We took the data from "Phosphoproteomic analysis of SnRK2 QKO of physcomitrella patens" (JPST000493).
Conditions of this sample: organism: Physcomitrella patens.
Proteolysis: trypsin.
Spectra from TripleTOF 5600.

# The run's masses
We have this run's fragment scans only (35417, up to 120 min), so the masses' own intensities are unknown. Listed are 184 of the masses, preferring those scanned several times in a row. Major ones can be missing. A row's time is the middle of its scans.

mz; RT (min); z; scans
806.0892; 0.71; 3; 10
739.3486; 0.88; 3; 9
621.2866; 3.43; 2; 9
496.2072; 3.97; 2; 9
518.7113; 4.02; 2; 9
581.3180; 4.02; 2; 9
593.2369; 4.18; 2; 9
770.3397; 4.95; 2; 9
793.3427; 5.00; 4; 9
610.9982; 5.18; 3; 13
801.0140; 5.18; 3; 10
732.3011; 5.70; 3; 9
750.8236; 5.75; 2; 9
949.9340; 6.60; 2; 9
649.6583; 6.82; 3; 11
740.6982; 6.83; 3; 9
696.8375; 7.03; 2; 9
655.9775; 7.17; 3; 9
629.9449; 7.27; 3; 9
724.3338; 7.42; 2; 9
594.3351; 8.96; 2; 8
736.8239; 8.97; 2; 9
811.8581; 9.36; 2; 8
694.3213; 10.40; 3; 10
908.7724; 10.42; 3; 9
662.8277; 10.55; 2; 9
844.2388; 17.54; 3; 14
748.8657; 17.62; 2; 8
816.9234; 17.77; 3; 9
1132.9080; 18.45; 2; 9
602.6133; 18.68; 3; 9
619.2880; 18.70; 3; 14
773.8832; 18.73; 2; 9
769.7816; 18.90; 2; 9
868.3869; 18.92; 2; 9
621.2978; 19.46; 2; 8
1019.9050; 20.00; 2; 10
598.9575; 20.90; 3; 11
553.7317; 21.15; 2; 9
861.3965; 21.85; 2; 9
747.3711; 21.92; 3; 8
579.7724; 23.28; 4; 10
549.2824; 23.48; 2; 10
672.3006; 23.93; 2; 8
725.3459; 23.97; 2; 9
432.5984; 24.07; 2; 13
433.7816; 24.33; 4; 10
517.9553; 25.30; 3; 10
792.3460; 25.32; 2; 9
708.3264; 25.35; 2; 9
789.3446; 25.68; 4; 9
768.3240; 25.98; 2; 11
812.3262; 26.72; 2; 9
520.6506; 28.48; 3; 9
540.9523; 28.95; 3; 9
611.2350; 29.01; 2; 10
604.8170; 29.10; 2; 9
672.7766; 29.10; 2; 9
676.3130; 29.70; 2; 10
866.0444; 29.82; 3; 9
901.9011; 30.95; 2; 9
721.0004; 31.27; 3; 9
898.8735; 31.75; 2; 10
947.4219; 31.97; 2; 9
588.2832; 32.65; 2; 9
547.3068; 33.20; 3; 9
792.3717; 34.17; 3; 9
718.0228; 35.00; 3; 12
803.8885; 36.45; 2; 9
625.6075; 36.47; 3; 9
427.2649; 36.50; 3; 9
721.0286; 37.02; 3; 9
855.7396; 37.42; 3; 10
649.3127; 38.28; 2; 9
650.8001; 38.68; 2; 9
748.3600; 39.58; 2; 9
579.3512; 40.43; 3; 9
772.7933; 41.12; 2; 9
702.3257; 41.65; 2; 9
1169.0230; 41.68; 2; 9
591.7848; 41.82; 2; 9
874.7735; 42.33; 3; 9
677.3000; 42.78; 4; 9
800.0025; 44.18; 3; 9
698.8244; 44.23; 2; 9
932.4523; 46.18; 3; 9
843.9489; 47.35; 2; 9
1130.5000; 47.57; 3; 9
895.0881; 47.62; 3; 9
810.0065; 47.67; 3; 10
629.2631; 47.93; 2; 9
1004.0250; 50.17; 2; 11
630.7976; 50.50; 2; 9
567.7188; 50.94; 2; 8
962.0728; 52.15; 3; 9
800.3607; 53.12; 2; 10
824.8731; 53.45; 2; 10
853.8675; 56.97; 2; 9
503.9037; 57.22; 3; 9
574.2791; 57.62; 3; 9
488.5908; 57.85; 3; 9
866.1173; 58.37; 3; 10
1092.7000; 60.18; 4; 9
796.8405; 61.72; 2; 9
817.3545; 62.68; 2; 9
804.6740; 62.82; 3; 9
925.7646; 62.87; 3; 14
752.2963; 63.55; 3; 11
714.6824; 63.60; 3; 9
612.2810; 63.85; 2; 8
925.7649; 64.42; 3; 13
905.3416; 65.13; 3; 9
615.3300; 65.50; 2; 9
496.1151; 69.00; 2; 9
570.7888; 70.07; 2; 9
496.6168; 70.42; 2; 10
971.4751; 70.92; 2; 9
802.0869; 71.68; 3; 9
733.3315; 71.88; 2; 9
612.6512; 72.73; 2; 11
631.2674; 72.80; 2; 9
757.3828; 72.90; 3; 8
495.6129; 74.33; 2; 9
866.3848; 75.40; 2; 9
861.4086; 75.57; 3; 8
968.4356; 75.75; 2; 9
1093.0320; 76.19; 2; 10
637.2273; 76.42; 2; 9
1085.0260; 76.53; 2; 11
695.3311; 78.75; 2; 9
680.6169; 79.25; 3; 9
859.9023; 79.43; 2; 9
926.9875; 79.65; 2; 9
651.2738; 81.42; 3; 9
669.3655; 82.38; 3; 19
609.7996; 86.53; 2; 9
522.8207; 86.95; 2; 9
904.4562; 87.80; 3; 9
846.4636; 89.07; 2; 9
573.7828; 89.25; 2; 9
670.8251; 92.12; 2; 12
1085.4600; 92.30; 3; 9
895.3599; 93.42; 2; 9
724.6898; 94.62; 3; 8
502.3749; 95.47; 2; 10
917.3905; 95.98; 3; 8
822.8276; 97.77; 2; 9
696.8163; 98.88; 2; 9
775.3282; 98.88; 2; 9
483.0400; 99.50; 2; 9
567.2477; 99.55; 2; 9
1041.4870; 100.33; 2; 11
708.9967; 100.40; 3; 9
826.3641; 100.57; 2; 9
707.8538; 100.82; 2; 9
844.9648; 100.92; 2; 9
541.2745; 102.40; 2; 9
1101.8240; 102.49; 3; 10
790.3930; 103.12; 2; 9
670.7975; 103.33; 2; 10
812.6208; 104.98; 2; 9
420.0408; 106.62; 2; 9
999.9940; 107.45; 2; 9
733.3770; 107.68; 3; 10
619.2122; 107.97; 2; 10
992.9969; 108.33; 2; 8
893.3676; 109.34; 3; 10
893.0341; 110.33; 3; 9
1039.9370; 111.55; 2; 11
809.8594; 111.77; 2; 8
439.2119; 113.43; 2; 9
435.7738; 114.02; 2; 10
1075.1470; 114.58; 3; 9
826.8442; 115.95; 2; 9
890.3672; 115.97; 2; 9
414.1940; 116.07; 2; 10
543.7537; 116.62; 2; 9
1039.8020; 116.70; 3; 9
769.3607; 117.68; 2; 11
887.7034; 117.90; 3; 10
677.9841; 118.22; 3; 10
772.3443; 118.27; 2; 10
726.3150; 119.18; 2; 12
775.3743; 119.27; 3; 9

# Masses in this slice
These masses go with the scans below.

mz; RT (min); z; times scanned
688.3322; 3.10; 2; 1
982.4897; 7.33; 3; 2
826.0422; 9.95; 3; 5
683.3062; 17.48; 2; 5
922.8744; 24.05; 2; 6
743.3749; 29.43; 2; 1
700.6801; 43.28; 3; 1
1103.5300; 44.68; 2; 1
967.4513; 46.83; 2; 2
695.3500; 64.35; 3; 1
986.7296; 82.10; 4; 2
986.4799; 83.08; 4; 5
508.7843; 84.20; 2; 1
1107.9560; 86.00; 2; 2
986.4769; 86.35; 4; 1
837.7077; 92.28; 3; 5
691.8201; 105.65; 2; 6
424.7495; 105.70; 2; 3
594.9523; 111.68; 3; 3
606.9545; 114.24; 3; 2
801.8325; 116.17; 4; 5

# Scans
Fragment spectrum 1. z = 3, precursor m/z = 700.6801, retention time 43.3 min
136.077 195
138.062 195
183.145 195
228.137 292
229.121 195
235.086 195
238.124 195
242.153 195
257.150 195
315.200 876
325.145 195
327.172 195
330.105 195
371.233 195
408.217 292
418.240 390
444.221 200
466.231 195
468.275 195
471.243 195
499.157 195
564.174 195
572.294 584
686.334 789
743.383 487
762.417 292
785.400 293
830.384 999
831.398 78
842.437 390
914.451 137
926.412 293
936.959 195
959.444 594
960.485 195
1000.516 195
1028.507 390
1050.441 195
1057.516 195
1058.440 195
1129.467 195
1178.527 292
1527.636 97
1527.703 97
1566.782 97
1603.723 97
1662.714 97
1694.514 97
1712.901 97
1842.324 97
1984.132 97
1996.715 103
Proposed sequence: INPIVM[+15.9949]SAGELESGNAGEPAK 0.90
Ions assigned: 315.200 = y3 +PAK | 572.294 = y6 +AGE | 686.334 = y7 +N | 743.383 = y8 +G | 830.384 = y9 +S | 959.444 = y10 +E | 936.959 = y19++ | 228.137 = b2 +IN | 842.437 = b8 | 1028.507 = b10 +GE

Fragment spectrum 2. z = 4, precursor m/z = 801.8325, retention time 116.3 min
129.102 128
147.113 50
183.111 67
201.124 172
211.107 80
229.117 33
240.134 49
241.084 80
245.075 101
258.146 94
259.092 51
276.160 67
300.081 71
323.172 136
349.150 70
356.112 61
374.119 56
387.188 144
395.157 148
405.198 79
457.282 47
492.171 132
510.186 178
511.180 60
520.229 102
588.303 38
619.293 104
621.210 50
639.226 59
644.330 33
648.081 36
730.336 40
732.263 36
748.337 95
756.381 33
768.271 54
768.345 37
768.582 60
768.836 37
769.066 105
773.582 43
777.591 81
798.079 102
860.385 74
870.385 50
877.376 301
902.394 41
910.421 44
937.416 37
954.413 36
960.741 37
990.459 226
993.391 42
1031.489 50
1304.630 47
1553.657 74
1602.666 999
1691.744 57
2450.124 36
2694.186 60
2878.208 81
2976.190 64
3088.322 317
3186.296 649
Proposed sequence: SLC[+57.0215]WNC[+57.0215]REPGHMAGDC[+57.0215]PNEGIC[+57.0215]HTC[+57.0215]GK via the M+1 peak 0.25; alternatively SQDSDLKQYWM[+15.9949]PDSQC[+57.0215]KEC[+57.0215]YDC[+57.0215]SEK via the M+1 peak 0.20
More than one sequence is compatible with the scan.
Ions assigned (first sequence): 147.113 = y1 +K | 201.124 = b2 +SL | 129.102 = y1-H2O | 183.111 = b2-H2O

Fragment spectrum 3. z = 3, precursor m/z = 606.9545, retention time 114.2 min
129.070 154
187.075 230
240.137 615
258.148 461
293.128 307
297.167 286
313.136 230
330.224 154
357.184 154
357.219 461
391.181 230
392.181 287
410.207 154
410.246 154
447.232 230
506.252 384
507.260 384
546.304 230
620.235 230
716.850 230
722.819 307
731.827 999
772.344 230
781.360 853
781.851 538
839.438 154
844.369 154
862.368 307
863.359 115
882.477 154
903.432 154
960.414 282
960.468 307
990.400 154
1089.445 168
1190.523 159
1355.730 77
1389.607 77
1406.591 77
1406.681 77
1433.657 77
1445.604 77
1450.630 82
Proposed sequence: GSIVGSQTGAVLC[+305.0682]GHK 0.35
Ions assigned: 862.368 = y5 | 1190.523 = y9 | 731.827 = y12++ +GSQ | 781.360 = y13++ +V | 258.148 = b3 +GSI | 357.219 = b4 +V | 1445.604 = y12-NH3 | 722.819 = y12-H2O++ | 772.344 = y13-H2O++ | 240.137 = b3-H2O

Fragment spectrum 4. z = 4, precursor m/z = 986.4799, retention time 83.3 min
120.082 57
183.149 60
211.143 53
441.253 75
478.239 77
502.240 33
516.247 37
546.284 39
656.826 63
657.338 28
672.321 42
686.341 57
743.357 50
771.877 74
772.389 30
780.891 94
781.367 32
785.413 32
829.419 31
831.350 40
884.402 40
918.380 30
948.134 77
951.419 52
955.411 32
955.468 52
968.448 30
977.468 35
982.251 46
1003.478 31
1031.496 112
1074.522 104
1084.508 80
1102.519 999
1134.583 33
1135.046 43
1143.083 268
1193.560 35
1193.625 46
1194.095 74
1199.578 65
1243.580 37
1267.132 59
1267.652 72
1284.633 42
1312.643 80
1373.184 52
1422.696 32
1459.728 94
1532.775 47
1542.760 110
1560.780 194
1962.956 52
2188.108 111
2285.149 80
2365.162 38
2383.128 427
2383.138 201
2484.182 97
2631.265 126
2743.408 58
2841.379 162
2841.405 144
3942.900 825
Proposed sequence: FPGRDEESLAPIFTPPQSVTRPSPPGNGGIAGS[+79.9663]FHSR 0.70; alternatively FPGRDEESLAPIFTPPQSVTRPSPPGNGGIAGSFHS[+79.9663]R 0.15
The site of the modification is ambiguous.
Ions assigned (first sequence): 546.284 = y4 | 2383.128 = y23 | 2484.182 = y24 +T | 2631.265 = y25 +F | 2841.379 = y27 +PI | 831.350 = b7 | 918.380 = b8 +S | 1031.496 = b9 +L | 516.247 = b9++ | 1102.519 = b10 +A | 1199.578 = b11 +P | 1312.643 = b12 +I | 656.826 = b12++ | 1459.728 = b13 +F | 1560.780 = b14 +T | 780.891 = b14++ | 829.419 = b15++ +P | 672.321 = y6-H3PO4 | 743.357 = y7-H3PO4 | 1422.696 = y15-H3PO4 | 1962.956 = y20-H3PO4 | 2188.108 = y22-H3PO4 | 1135.046 = y22-NH3++ | 2285.149 = y23-H3PO4 | 2365.162 = y23-H2O | 1143.083 = y23-H3PO4++ | 1193.625 = y24-H3PO4++ | 1267.132 = y25-H3PO4++ | 1084.508 = b10-H2O | 1542.760 = b14-H2O | 771.877 = b14-H2O++ | 772.389 = b14-NH3++ | 2743.408 = b26-H2O | 1074.522 = a10 | 1532.775 = a14 | 3942.900 = precursor | 183.149 = internal-PI-CO | 211.143 = internal-PI | 120.082 = immonium F

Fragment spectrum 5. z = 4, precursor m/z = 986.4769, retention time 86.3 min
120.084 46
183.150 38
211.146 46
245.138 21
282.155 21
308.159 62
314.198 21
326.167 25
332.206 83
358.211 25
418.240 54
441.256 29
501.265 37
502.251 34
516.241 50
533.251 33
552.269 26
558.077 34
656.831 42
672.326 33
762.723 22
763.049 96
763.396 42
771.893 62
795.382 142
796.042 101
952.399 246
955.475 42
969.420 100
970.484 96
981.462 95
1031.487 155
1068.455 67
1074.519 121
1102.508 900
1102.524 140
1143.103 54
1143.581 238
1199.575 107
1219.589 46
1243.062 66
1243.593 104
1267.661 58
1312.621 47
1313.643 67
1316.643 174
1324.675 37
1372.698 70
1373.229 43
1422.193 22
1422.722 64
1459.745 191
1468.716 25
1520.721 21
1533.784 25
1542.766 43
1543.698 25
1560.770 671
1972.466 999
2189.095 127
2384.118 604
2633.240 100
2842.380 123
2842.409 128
Proposed sequence: FPGRDEESLAPIFTPPQSVTRPSPPGNGGIAGSFHS[+79.9663]R 0.50; alternatively FPGRDEESLAPIFTPPQSVTRPSPPGNGGIAGS[+79.9663]FHSR 0.40
The site of the modification is ambiguous.
Ions assigned (first sequence): 1068.455 = y10 | 1031.487 = b9 | 516.241 = b9++ | 1102.524 = b10 +A | 1199.575 = b11 +P | 656.831 = b12++ +I | 1459.745 = b13 +F | 1560.770 = b14 +T | 308.159 = y5-H3PO4++ | 672.326 = y6-H3PO4 | 970.484 = y10-H3PO4 | 1143.103 = y23-H3PO4++ | 1542.766 = b14-H2O | 771.893 = b14-H2O++ | 1372.698 = b26-NH3++ | 1074.519 = a10 | 358.211 = internal-PIF | 120.084 = immonium F

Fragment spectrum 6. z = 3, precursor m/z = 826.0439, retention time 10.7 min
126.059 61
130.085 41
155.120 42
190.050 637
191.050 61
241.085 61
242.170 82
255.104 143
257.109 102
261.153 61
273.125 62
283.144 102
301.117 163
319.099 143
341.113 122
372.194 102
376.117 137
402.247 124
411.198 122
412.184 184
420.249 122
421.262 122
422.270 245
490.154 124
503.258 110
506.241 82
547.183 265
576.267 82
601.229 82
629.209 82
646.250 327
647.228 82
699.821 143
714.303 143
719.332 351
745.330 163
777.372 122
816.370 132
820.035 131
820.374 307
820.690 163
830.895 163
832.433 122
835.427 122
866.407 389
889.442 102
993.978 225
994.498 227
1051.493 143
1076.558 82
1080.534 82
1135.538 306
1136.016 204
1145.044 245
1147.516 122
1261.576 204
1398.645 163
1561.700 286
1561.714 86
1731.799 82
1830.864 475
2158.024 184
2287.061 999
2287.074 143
Proposed sequence: [+42.0106]-M[+15.9949]EGNGVVAVYHNNGSGLSENQNK 0.99
Ions assigned: 261.153 = y2 +NK | 503.258 = y4 +NQ | 719.332 = y6 +SE | 889.442 = y8 +GL | 1147.516 = y11 +NGS | 1261.576 = y12 +N | 1398.645 = y13 +H | 699.821 = y13++ | 1561.700 = y14 +Y | 830.895 = y15++ +V | 1731.799 = y16 +A | 866.407 = y16++ | 1830.864 = y17 +V | 993.978 = y19++ +GV | 2158.024 = y21 +GN | 2287.074 = y22 +E | 190.050 = b1 +[+42.0106]-M[+15.9949] | 319.099 = b2 +E | 376.117 = b3 +G | 490.154 = b4 +N | 547.183 = b5 +G | 646.250 = b6 +V | 745.330 = b7 +V | 816.370 = b8 +A | 130.085 = y1-NH3 | 372.194 = y3-NH3 | 1135.538 = y22-NH3++ | 820.035 = precursor-H2O+++ | 820.374 = precursor-NH3+++ | 301.117 = internal-EGN

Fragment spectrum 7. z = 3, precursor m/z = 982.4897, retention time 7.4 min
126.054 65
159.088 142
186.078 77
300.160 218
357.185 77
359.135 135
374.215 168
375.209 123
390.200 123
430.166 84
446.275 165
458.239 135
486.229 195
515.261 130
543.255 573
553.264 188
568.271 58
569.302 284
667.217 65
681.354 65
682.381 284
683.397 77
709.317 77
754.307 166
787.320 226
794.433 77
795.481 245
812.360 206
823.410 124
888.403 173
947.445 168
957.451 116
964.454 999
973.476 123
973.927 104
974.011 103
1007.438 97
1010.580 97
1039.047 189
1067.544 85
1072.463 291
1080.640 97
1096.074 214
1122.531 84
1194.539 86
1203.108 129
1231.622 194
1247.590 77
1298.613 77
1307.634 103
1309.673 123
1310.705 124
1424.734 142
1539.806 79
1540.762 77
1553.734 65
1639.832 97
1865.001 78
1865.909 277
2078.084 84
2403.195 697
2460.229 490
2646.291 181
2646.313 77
Proposed sequence: ALDWGPDGGPDLIVDDGGDATLLIHEGVK 0.99
Ions assigned: 569.302 = y5 | 682.381 = y6 +I | 795.481 = y7 +L | 1080.640 = y10 +ATL | 1424.734 = y14 | 1865.001 = y18 | 1039.047 = y20++ +PD | 1067.544 = y21++ +G | 1096.074 = y22++ +G | 2403.195 = y24 +PD | 2460.229 = y25 +G | 2646.313 = y26 +W | 300.160 = b3 +ALD | 486.229 = b4 +W | 543.255 = b5 +G | 812.360 = b8 +PDG | 1194.539 = b12 | 1307.634 = b13 +I | 446.275 = y8-NH3++ | 458.239 = a4 | 515.261 = a5 | 359.135 = internal-DWG

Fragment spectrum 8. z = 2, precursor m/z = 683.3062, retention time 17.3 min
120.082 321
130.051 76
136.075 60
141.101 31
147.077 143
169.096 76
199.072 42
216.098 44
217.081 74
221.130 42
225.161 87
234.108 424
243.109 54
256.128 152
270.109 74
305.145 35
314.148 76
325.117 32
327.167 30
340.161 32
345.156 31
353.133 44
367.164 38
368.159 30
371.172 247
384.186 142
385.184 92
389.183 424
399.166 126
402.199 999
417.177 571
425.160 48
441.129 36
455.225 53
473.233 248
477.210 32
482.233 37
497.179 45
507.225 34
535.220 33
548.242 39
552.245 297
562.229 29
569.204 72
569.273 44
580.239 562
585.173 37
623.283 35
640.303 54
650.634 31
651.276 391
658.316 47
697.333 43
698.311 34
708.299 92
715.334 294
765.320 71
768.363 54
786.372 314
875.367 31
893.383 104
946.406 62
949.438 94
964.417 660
Proposed sequence: [-17.0265]-QGTFYAGGQAPASQ 0.99
Ions assigned: 147.077 = y1 +Q | 234.108 = y2 +S | 305.145 = y3 +A | 402.199 = y4 +P | 473.233 = y5 +A | 658.316 = y7 +GQ | 715.334 = y8 +G | 786.372 = y9 +A | 949.438 = y10 +Y | 270.109 = b3 +[-17.0265]-QGT | 417.177 = b4 +F | 580.239 = b5 +Y | 651.276 = b6 +A | 708.299 = b7 +G | 765.320 = b8 +G | 893.383 = b9 +Q | 964.417 = b10 +A | 130.051 = y1-NH3 | 216.098 = y2-H2O | 217.081 = y2-NH3 | 384.186 = y4-H2O | 455.225 = y5-H2O | 640.303 = y7-H2O | 697.333 = y8-H2O | 698.311 = y8-NH3 | 768.363 = y9-H2O | 399.166 = b4-H2O | 562.229 = b5-H2O | 875.367 = b9-H2O | 946.406 = b10-H2O | 389.183 = a4 | 552.245 = a5 | 623.283 = a6 | 141.101 = internal-AP-CO | 169.096 = internal-AP | 243.109 = internal-GGQ | 256.128 = internal-PAS | 314.148 = internal-AGGQ | 327.167 = internal-APAS | 120.082 = immonium F | 136.075 = immonium Y

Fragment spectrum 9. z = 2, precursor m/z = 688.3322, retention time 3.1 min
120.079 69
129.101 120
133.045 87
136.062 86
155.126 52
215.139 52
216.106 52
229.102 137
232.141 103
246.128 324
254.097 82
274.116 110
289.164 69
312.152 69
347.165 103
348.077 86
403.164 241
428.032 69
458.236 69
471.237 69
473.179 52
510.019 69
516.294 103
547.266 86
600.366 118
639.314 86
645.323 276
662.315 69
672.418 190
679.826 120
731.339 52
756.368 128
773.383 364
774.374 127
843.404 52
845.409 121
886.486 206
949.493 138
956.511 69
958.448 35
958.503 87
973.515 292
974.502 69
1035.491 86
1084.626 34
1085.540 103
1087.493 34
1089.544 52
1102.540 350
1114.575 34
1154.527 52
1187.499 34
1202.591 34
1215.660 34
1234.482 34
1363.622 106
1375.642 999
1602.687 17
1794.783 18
Proposed sequence: C[+57.0215]LESLQENINR 0.99
Ions assigned: 289.164 = y2 +NR | 516.294 = y4 +NI | 645.323 = y5 +E | 773.383 = y6 +Q | 886.486 = y7 +L | 973.515 = y8 +S | 1102.540 = y9 +E | 403.164 = b3 +C[+57.0215]LE | 731.339 = b6 +SLQ | 1087.493 = b9 +ENI | 756.368 = y6-NH3 | 1085.540 = y9-NH3 | 133.045 = a1 | 246.128 = a2 | 679.826 = precursor-NH3++
Likely interfering peptide: GADSSLANIEADGR (2+), giving 232.141 = y2 | 347.165 = y3 | 774.374 = y7 | 845.409 = y8 | 958.448 = b10

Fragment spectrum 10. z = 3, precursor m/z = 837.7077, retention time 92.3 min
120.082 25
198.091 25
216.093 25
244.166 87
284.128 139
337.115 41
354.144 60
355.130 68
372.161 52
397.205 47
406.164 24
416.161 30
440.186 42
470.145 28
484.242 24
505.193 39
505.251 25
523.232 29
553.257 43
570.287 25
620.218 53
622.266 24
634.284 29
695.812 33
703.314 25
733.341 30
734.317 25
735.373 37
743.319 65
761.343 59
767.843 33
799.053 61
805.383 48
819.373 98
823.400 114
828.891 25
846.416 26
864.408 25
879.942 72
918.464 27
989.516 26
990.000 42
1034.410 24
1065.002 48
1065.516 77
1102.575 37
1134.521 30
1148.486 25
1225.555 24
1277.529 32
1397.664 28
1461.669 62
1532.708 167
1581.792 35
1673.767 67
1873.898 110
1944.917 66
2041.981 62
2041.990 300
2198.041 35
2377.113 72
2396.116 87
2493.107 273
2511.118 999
Proposed sequence: QSS[+79.9663]SPADLLAAINEREDEM[+15.9949]NPK 0.45; alternatively QSSS[+79.9663]PADLLAAINEREDEM[+15.9949]NPK 0.30; alternatively QS[+79.9663]SSPADLLAAINEREDEM[+15.9949]NPK 0.20
The site of the modification is ambiguous.
Ions assigned (first sequence): 244.166 = y2 +PK | 505.251 = y4 +M[+15.9949]N | 634.284 = y5 +E | 1277.529 = y10 | 695.812 = y11++ +I | 1461.669 = y12 +A | 1532.708 = y13 +A | 823.400 = y14++ +L | 879.942 = y15++ +L | 1873.898 = y16 +D | 1944.917 = y17 +A | 2041.990 = y18 +P | 1065.002 = y19++ +S | 570.287 = y5-CH4SO | 1397.664 = y12-CH4SO | 1581.792 = y14-CH4SO | 2198.041 = y20-H3PO4 | 198.091 = b2-H2O | 620.218 = b6-H2O | 2511.118 = precursor | 397.205 = internal-PADL

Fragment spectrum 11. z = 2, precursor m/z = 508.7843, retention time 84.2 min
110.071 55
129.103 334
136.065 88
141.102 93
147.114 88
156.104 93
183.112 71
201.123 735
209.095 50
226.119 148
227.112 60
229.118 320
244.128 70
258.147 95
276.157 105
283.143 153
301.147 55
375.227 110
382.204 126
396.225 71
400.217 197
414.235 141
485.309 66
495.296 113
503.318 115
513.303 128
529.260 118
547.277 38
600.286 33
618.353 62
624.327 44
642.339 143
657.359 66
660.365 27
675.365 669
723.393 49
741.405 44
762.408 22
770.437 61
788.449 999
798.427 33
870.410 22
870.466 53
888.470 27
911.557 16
Proposed sequence: DILGDKVEK 0.99
Ions assigned: 147.114 = y1 +K | 276.157 = y2 +E | 375.227 = y3 +V | 503.318 = y4 +K | 618.353 = y5 +D | 675.365 = y6 +G | 788.449 = y7 +L | 229.118 = b2 +DI | 642.339 = b6 | 741.405 = b7 +V | 870.466 = b8 +E | 129.103 = y1-H2O | 258.147 = y2-H2O | 485.309 = y4-H2O | 657.359 = y6-H2O | 770.437 = y7-H2O | 624.327 = b6-H2O | 723.393 = b7-H2O | 201.123 = a2 | 244.128 = internal-DK | 400.217 = internal-GDKV | 414.235 = internal-LGDK

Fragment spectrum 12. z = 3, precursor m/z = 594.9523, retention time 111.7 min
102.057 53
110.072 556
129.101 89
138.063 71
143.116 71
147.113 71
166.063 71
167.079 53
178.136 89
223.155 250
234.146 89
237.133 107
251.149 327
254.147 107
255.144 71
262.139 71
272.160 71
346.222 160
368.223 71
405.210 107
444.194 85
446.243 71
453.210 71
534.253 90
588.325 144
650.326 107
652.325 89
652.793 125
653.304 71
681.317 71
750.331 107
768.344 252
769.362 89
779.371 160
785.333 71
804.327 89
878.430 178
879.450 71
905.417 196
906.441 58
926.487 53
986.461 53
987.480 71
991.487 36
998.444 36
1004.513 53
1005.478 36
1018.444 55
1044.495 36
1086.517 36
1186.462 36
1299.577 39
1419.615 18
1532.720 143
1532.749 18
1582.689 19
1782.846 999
Proposed sequence: HLIDNGEVHSFENGSK 0.99
Ions assigned: 147.113 = y1 +K | 234.146 = y2 +S | 405.210 = y4 +NG | 534.253 = y5 +E | 681.317 = y6 +F | 768.344 = y7 +S | 905.417 = y8 +H | 453.210 = y8++ | 652.793 = y12++ | 1419.615 = y13 +D | 1532.720 = y14 +I | 251.149 = b2 +HL | 650.326 = b6 | 779.371 = b7 +E | 878.430 = b8 +V | 129.101 = y1-H2O | 750.331 = y7-H2O | 986.461 = y9-H2O | 346.222 = b3-H2O | 223.155 = a2 | 1782.846 = precursor | 237.133 = internal-VH | 102.057 = immonium E | 110.072 = immonium H

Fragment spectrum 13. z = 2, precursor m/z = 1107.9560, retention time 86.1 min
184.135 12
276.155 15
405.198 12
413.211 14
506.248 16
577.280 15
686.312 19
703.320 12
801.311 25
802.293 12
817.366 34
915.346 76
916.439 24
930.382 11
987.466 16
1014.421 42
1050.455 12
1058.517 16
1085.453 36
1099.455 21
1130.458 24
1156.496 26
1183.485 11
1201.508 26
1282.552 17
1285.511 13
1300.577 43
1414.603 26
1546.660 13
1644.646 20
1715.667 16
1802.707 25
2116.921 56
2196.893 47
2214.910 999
Proposed sequence: VANGASADDEEAAVNGS[+79.9663]ATEEK 0.99
Ions assigned: 276.155 = y2 +EK | 405.198 = y3 +E | 506.248 = y4 +T | 577.280 = y5 +A | 801.311 = y7 +GS[+79.9663] | 915.346 = y8 +N | 1014.421 = y9 +V | 1085.453 = y10 +A | 1156.496 = y11 +A | 1285.511 = y12 +E | 1644.646 = y15 +DDE | 1715.667 = y16 +A | 1802.707 = y17 +S | 413.211 = b5 | 686.312 = b8 +SAD | 930.382 = b10 +DE | 1130.458 = b12 +EA | 1201.508 = b13 +A | 1300.577 = b14 +V | 1414.603 = b15 +N | 703.320 = y7-H3PO4 | 817.366 = y8-H3PO4 | 916.439 = y9-H3PO4 | 987.466 = y10-H3PO4 | 1058.517 = y11-H3PO4 | 1546.660 = y15-H3PO4 | 1183.485 = b13-H2O | 1282.552 = b14-H2O | 1099.455 = precursor-NH3++ | 2214.910 = precursor

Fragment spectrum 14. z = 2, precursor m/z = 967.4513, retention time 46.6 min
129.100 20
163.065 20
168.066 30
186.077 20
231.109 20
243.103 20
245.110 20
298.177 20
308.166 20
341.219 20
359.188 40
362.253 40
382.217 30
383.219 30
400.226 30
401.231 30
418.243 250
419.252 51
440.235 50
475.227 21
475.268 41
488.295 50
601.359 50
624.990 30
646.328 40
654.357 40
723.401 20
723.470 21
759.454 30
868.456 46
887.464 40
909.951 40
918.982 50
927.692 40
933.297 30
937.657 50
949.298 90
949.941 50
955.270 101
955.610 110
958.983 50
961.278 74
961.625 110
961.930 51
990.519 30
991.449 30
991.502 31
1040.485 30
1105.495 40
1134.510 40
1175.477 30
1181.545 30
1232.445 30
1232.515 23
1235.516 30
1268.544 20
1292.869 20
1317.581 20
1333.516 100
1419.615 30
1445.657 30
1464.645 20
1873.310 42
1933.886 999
Proposed sequence: VLQFITGS[+79.9663]GGGSSGDSGISK 0.30; alternatively VLQFITGSGGGSSGDSGIS[+79.9663]K 0.30; alternatively VLQFITGSGGGSSGDS[+79.9663]GISK 0.15; alternatively VLQFITGSGGGSS[+79.9663]GDSGISK 0.10
The site of the modification is ambiguous.
Ions assigned (first sequence): 1175.477 = y13 | 1333.516 = y15 +TG | 341.219 = b3 +VLQ | 488.295 = b4 +F | 601.359 = b5 +I | 759.454 = b7 +TG | 1040.485 = b10 +S[+79.9663]GG | 991.449 = y12-NH3 | 1134.510 = y14-H3PO4 | 1933.886 = precursor

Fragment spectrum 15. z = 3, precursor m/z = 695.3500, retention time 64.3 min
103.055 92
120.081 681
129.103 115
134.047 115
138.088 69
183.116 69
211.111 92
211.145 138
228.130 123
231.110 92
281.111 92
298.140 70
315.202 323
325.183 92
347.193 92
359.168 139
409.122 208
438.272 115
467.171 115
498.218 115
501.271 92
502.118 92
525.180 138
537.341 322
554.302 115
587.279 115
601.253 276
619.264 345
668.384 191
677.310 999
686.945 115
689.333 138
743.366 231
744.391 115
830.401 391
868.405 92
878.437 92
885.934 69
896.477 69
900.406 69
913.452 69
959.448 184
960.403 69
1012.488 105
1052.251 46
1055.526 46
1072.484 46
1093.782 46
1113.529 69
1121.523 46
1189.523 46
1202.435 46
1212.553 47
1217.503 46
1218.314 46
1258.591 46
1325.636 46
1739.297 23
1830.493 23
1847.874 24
Relative to scan 1, the neutral mass is about 15.99 Da lighter. Shared peaks include that scan's b2, y3, y8, y9 and y10.
Proposed sequence: INPIVMSAGELESGNAGEPAK 0.99
Ions assigned: 315.202 = y3 +PAK | 501.271 = y5 +GE | 743.366 = y8 +GNA | 830.401 = y9 +S | 959.448 = y10 +E | 1258.591 = y13 +GEL | 228.130 = b2 +IN | 325.183 = b3 +P | 438.272 = b4 +I | 537.341 = b5 +V | 668.384 = b6 +M | 129.103 = y1-H2O | 554.302 = y6-H2O | 211.111 = b2-NH3 | 689.333 = precursor-H2O+++ | 298.140 = internal-EPA

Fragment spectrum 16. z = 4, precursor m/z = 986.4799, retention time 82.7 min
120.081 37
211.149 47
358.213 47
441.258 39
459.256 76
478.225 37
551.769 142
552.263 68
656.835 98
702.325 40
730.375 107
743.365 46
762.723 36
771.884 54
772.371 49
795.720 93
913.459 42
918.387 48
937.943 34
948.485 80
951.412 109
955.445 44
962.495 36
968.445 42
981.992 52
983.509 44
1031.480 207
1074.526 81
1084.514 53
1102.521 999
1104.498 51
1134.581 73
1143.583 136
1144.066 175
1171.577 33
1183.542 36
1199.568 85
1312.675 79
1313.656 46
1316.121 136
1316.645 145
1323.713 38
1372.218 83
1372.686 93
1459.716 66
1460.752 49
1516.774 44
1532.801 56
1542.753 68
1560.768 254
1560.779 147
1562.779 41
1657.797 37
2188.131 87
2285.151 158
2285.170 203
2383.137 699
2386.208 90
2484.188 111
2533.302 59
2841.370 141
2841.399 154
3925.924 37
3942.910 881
Proposed sequence: FPGRDEESLAPIFTPPQSVTRPSPPGNGGIAGSFHS[+79.9663]R 0.55; alternatively FPGRDEESLAPIFTPPQSVTRPSPPGNGGIAGS[+79.9663]FHSR 0.35
The site of the modification is ambiguous.
Ions assigned (first sequence): 937.943 = y18++ | 2383.137 = y23 | 2484.188 = y24 +T | 1316.121 = y25++ +F | 1372.686 = y26++ +I | 2841.370 = y27 +P | 702.325 = b6 | 918.387 = b8 +ES | 1031.480 = b9 +L | 1102.521 = b10 +A | 551.769 = b10++ | 1199.568 = b11 +P | 1312.675 = b12 +I | 656.835 = b12++ | 1459.716 = b13 +F | 730.375 = b13++ | 1560.768 = b14 +T | 1657.797 = b15 +P | 743.365 = y7-H3PO4 | 913.459 = y9-H3PO4 | 2188.131 = y22-H3PO4 | 2285.151 = y23-H3PO4 | 1183.542 = y23-NH3++ | 2386.208 = y24-H3PO4 | 2533.302 = y25-H3PO4 | 1084.514 = b10-H2O | 1542.753 = b14-H2O | 771.884 = b14-H2O++ | 772.371 = b14-NH3++ | 1372.218 = b26-H2O++ | 1074.526 = a10 | 1171.577 = a11 | 981.992 = precursor-H2O++++ | 3942.910 = precursor | 358.213 = internal-PIF | 120.081 = immonium F

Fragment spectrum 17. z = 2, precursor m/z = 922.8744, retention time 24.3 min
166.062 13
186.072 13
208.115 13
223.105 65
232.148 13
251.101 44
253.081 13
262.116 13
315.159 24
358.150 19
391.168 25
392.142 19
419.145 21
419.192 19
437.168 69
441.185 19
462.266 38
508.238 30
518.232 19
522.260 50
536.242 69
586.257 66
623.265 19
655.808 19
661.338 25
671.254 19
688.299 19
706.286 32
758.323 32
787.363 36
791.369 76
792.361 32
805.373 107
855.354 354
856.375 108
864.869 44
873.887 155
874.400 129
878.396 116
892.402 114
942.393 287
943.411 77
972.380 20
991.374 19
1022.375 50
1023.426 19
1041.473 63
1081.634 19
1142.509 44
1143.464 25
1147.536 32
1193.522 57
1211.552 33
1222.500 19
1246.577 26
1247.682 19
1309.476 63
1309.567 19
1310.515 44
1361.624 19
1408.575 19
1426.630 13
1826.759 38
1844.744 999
Proposed sequence: SYADVS[+79.9663]TVSPGDYTM[+15.9949]R 0.90; alternatively SYADVST[+79.9663]VSPGDYTM[+15.9949]R 0.10
The site of the modification is ambiguous.
Ions assigned (first sequence): 586.257 = y4 | 758.323 = y6 +GD | 855.354 = y7 +P | 942.393 = y8 +S | 1041.473 = y9 +V | 1142.509 = y10 +T | 1408.575 = y12 +VS[+79.9663] | 251.101 = b2 +SY | 437.168 = b4 +AD | 536.242 = b5 +V | 791.369 = y7-CH4SO | 878.396 = y8-CH4SO | 1211.552 = y11-H3PO4 | 655.808 = y12-H3PO4++ | 518.232 = b5-H2O | 805.373 = b8-H3PO4 | 892.402 = b9-H3PO4 | 972.380 = b9-H2O | 223.105 = a2 | 508.238 = a5 | 873.887 = precursor-H3PO4++ | 1844.744 = precursor

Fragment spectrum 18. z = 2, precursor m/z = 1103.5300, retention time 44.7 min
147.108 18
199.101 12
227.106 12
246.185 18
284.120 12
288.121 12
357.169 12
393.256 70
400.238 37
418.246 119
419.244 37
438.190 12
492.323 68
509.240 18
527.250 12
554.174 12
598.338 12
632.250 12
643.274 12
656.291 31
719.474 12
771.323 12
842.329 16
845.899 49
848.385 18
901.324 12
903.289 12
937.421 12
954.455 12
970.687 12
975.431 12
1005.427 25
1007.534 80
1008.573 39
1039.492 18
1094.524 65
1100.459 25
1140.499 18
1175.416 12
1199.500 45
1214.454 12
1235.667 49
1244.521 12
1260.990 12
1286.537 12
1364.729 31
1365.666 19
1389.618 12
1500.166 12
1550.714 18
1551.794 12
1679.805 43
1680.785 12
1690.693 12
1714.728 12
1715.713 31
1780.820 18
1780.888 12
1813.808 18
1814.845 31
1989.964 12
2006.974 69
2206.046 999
Proposed sequence: GAAPETEGEEEVSSNNIVFVK 0.99
Ions assigned: 246.185 = y2 +VK | 393.256 = y3 +F | 492.323 = y4 +V | 1007.534 = y9 | 1235.667 = y11 +EV | 1364.729 = y12 +E | 1679.805 = y15 +EGE | 1780.888 = y16 +T | 2006.974 = y18 +PE | 1039.492 = y19++ +A | 527.250 = b6 | 656.291 = b7 +E | 1100.459 = b11 | 1199.500 = b12 +V | 1286.537 = b13 +S | 1714.728 = b17 | 1813.808 = b18 +V | 1989.964 = y18-NH3 | 509.240 = b6-H2O | 1094.524 = precursor-H2O++ | 2206.046 = precursor | 288.121 = internal-TEG

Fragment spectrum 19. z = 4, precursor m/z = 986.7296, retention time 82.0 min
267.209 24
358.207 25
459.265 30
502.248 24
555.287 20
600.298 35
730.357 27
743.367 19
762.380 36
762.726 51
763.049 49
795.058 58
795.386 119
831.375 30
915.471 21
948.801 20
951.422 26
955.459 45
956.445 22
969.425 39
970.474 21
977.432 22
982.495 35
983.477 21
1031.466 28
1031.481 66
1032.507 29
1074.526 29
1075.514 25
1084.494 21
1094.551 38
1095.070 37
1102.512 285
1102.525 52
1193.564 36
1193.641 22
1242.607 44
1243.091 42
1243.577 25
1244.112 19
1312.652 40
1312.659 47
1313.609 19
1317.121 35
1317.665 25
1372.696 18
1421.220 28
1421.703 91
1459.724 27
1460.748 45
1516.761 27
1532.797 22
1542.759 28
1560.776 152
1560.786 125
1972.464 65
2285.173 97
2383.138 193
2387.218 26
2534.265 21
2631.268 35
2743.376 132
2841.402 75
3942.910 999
Proposed sequence: FPGRDEESLAPIFTPPQSVTRPSPPGNGGIAGSFHS[+79.9663]R via the M+1 peak 0.45; alternatively FPGRDEESLAPIFTPPQSVTRPSPPGNGGIAGS[+79.9663]FHSR via the M+1 peak 0.35
The site of the modification is ambiguous.
Ions assigned (first sequence): 2383.138 = y23 | 795.058 = y23+++ | 1242.607 = y24++ +T | 2631.268 = y25 +F | 1372.696 = y26++ +I | 915.471 = y26+++ | 2841.402 = y27 +P | 1421.220 = y27++ | 831.375 = b7 | 1031.481 = b9 +SL | 1102.512 = b10 +A | 600.298 = b11++ +P | 1312.652 = b12 +I | 1459.724 = b13 +F | 730.357 = b13++ | 1560.776 = b14 +T | 743.367 = y7-H3PO4 | 970.474 = y10-H3PO4 | 1094.551 = y22-H3PO4++ | 2285.173 = y23-H3PO4 | 1084.494 = b10-H2O | 1542.759 = b14-H2O | 2743.376 = b26-H2O | 1074.526 = a10 | 3942.910 = precursor | 459.265 = internal-PIFT | 795.386 = y23+++ 13C

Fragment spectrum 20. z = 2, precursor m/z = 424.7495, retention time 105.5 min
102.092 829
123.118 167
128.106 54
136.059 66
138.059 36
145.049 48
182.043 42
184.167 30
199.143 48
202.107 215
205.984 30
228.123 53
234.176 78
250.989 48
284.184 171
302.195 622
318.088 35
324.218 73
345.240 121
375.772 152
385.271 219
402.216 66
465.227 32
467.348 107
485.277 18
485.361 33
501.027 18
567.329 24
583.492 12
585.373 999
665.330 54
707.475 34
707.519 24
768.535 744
Proposed sequence: not identified

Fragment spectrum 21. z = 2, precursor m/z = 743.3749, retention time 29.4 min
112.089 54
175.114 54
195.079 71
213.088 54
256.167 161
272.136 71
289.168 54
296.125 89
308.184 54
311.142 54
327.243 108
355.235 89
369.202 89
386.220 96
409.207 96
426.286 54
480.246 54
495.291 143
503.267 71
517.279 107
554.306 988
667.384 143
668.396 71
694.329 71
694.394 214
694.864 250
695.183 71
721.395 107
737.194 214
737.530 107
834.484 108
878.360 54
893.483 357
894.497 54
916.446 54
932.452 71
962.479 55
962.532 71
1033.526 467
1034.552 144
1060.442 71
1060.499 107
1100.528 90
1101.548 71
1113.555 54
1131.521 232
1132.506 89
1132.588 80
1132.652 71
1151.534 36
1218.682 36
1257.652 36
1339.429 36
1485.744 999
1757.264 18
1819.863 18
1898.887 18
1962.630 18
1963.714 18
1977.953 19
Proposed sequence: AALVAS[+79.9663]PELPAPNR 0.99
Ions assigned: 386.220 = y3 +PNR | 554.306 = y5 +PA | 667.384 = y6 +L | 893.483 = y8 +PE | 1060.499 = y9 +S[+79.9663] | 1131.521 = y10 +A | 256.167 = b3 +AAL | 355.235 = b4 +V | 932.452 = b9 | 1100.528 = b11 +PA | 272.136 = y2-NH3 | 1033.526 = y10-H3PO4 | 517.279 = y10-H3PO4++ | 495.291 = b6-H3PO4 | 721.395 = b8-H3PO4 | 834.484 = b9-H3PO4 | 694.394 = precursor-H3PO4++ | 1485.744 = precursor

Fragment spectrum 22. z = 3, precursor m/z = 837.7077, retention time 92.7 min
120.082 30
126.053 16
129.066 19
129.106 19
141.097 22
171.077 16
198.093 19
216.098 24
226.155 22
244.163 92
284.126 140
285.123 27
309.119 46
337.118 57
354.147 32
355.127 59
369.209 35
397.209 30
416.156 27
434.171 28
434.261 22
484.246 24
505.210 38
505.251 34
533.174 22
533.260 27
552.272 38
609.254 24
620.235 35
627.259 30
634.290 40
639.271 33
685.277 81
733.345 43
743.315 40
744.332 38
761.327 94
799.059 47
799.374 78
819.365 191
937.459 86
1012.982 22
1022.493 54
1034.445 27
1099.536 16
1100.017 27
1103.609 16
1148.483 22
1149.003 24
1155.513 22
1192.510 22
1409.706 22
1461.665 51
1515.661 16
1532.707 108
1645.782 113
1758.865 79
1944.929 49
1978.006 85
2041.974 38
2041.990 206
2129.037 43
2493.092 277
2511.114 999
Proposed sequence: QSSS[+79.9663]PADLLAAINEREDEM[+15.9949]NPK 0.50; alternatively QSS[+79.9663]SPADLLAAINEREDEM[+15.9949]NPK 0.45
The site of the modification is ambiguous.
Ions assigned (first sequence): 244.163 = y2 +PK | 505.251 = y4 +M[+15.9949]N | 634.290 = y5 +E | 1034.445 = y8 +RED | 639.271 = y10++ +NE | 1461.665 = y12 +AI | 1532.707 = y13 +A | 1645.782 = y14 +L | 1758.865 = y15 +L | 937.459 = y16++ +D | 1944.929 = y17 +A | 2041.990 = y18 +P | 216.098 = b2 +QS | 226.155 = y2-H2O | 1515.661 = y13-NH3 | 1012.982 = y18-NH3++ | 1099.536 = y20-H3PO4++ | 285.123 = b3-H2O | 2511.114 = precursor | 284.126 = internal-PAD | 397.209 = internal-PADL

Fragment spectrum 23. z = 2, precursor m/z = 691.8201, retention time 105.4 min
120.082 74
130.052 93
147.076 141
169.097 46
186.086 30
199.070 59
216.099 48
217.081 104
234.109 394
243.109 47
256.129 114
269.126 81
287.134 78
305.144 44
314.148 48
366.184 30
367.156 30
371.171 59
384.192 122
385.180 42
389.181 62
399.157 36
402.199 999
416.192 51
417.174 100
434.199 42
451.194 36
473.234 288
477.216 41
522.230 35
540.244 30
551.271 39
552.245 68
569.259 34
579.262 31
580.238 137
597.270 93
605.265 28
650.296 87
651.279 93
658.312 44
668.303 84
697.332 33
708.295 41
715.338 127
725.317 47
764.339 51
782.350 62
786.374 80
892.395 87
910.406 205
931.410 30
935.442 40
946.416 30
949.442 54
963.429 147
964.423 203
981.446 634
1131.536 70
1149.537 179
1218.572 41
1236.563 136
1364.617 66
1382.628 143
Compared with scan 8, the neutral mass is about 17.03 Da heavier. Shared peaks include that scan's y2, y3, y4, y5, y7, y8, y9 and y10. Moved by the same mass: scan 8's b3 to 287.134, b4 to 434.199, b5 to 597.270, b6 to 668.303, b7 to 725.317.
Proposed sequence: QGTFYAGGQAPASQ 0.99
Ions assigned: 147.076 = y1 +Q | 234.109 = y2 +S | 305.144 = y3 +A | 402.199 = y4 +P | 473.234 = y5 +A | 658.312 = y7 +GQ | 715.338 = y8 +G | 786.374 = y9 +A | 949.442 = y10 +Y | 186.086 = b2 +QG | 287.134 = b3 +T | 434.199 = b4 +F | 597.270 = b5 +Y | 668.303 = b6 +A | 725.317 = b7 +G | 782.350 = b8 +G | 910.406 = b9 +Q | 981.446 = b10 +A | 1149.537 = b12 +PA | 1236.563 = b13 +S | 130.052 = y1-NH3 | 216.099 = y2-H2O | 217.081 = y2-NH3 | 384.192 = y4-H2O | 697.332 = y8-H2O | 931.410 = y10-H2O | 269.126 = b3-H2O | 416.192 = b4-H2O | 417.174 = b4-NH3 | 579.262 = b5-H2O | 580.238 = b5-NH3 | 650.296 = b6-H2O | 651.279 = b6-NH3 | 708.295 = b7-NH3 | 764.339 = b8-H2O | 892.395 = b9-H2O | 963.429 = b10-H2O | 964.423 = b10-NH3 | 1131.536 = b12-H2O | 1218.572 = b13-H2O | 1382.628 = precursor | 169.097 = internal-AP | 243.109 = internal-GGQ | 256.129 = internal-PAS | 314.148 = internal-AGGQ | 120.082 = immonium F

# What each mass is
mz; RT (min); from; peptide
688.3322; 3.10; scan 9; C[+57.0215]LESLQENINR
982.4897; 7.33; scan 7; ALDWGPDGGPDLIVDDGGDATLLIHEGVK
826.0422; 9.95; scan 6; [+42.0106]-M[+15.9949]EGNGVVAVYHNNGSGLSENQNK
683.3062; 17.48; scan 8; [-17.0265]-QGTFYAGGQAPASQ
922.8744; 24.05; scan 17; SYADVS[+79.9663]TVSPGDYTM[+15.9949]R (site uncertain)
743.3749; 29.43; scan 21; AALVAS[+79.9663]PELPAPNR
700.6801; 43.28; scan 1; INPIVM[+15.9949]SAGELESGNAGEPAK
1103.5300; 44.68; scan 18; GAAPETEGEEEVSSNNIVFVK
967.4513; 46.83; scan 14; VLQFITGS[+79.9663]GGGSSGDSGISK (only a guess)
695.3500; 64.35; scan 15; INPIVMSAGELESGNAGEPAK
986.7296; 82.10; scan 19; FPGRDEESLAPIFTPPQSVTRPSPPGNGGIAGSFHS[+79.9663]R via the M+1 peak (site uncertain)
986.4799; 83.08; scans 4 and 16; FPGRDEESLAPIFTPPQSVTRPSPPGNGGIAGS[+79.9663]FHSR (site uncertain)
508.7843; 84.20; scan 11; DILGDKVEK
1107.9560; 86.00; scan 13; VANGASADDEEAAVNGS[+79.9663]ATEEK
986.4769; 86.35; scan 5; FPGRDEESLAPIFTPPQSVTRPSPPGNGGIAGSFHS[+79.9663]R (site uncertain)
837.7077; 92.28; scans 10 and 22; QSSS[+79.9663]PADLLAAINEREDEM[+15.9949]NPK (site uncertain)
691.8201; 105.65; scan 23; QGTFYAGGQAPASQ
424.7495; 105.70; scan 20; unlabelled
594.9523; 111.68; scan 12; HLIDNGEVHSFENGSK
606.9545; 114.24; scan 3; GSIVGSQTGAVLC[+305.0682]GHK (only a guess)
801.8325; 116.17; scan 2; SLC[+57.0215]WNC[+57.0215]REPGHMAGDC[+57.0215]PNEGIC[+57.0215]HTC[+57.0215]GK via the M+1 peak (only a guess)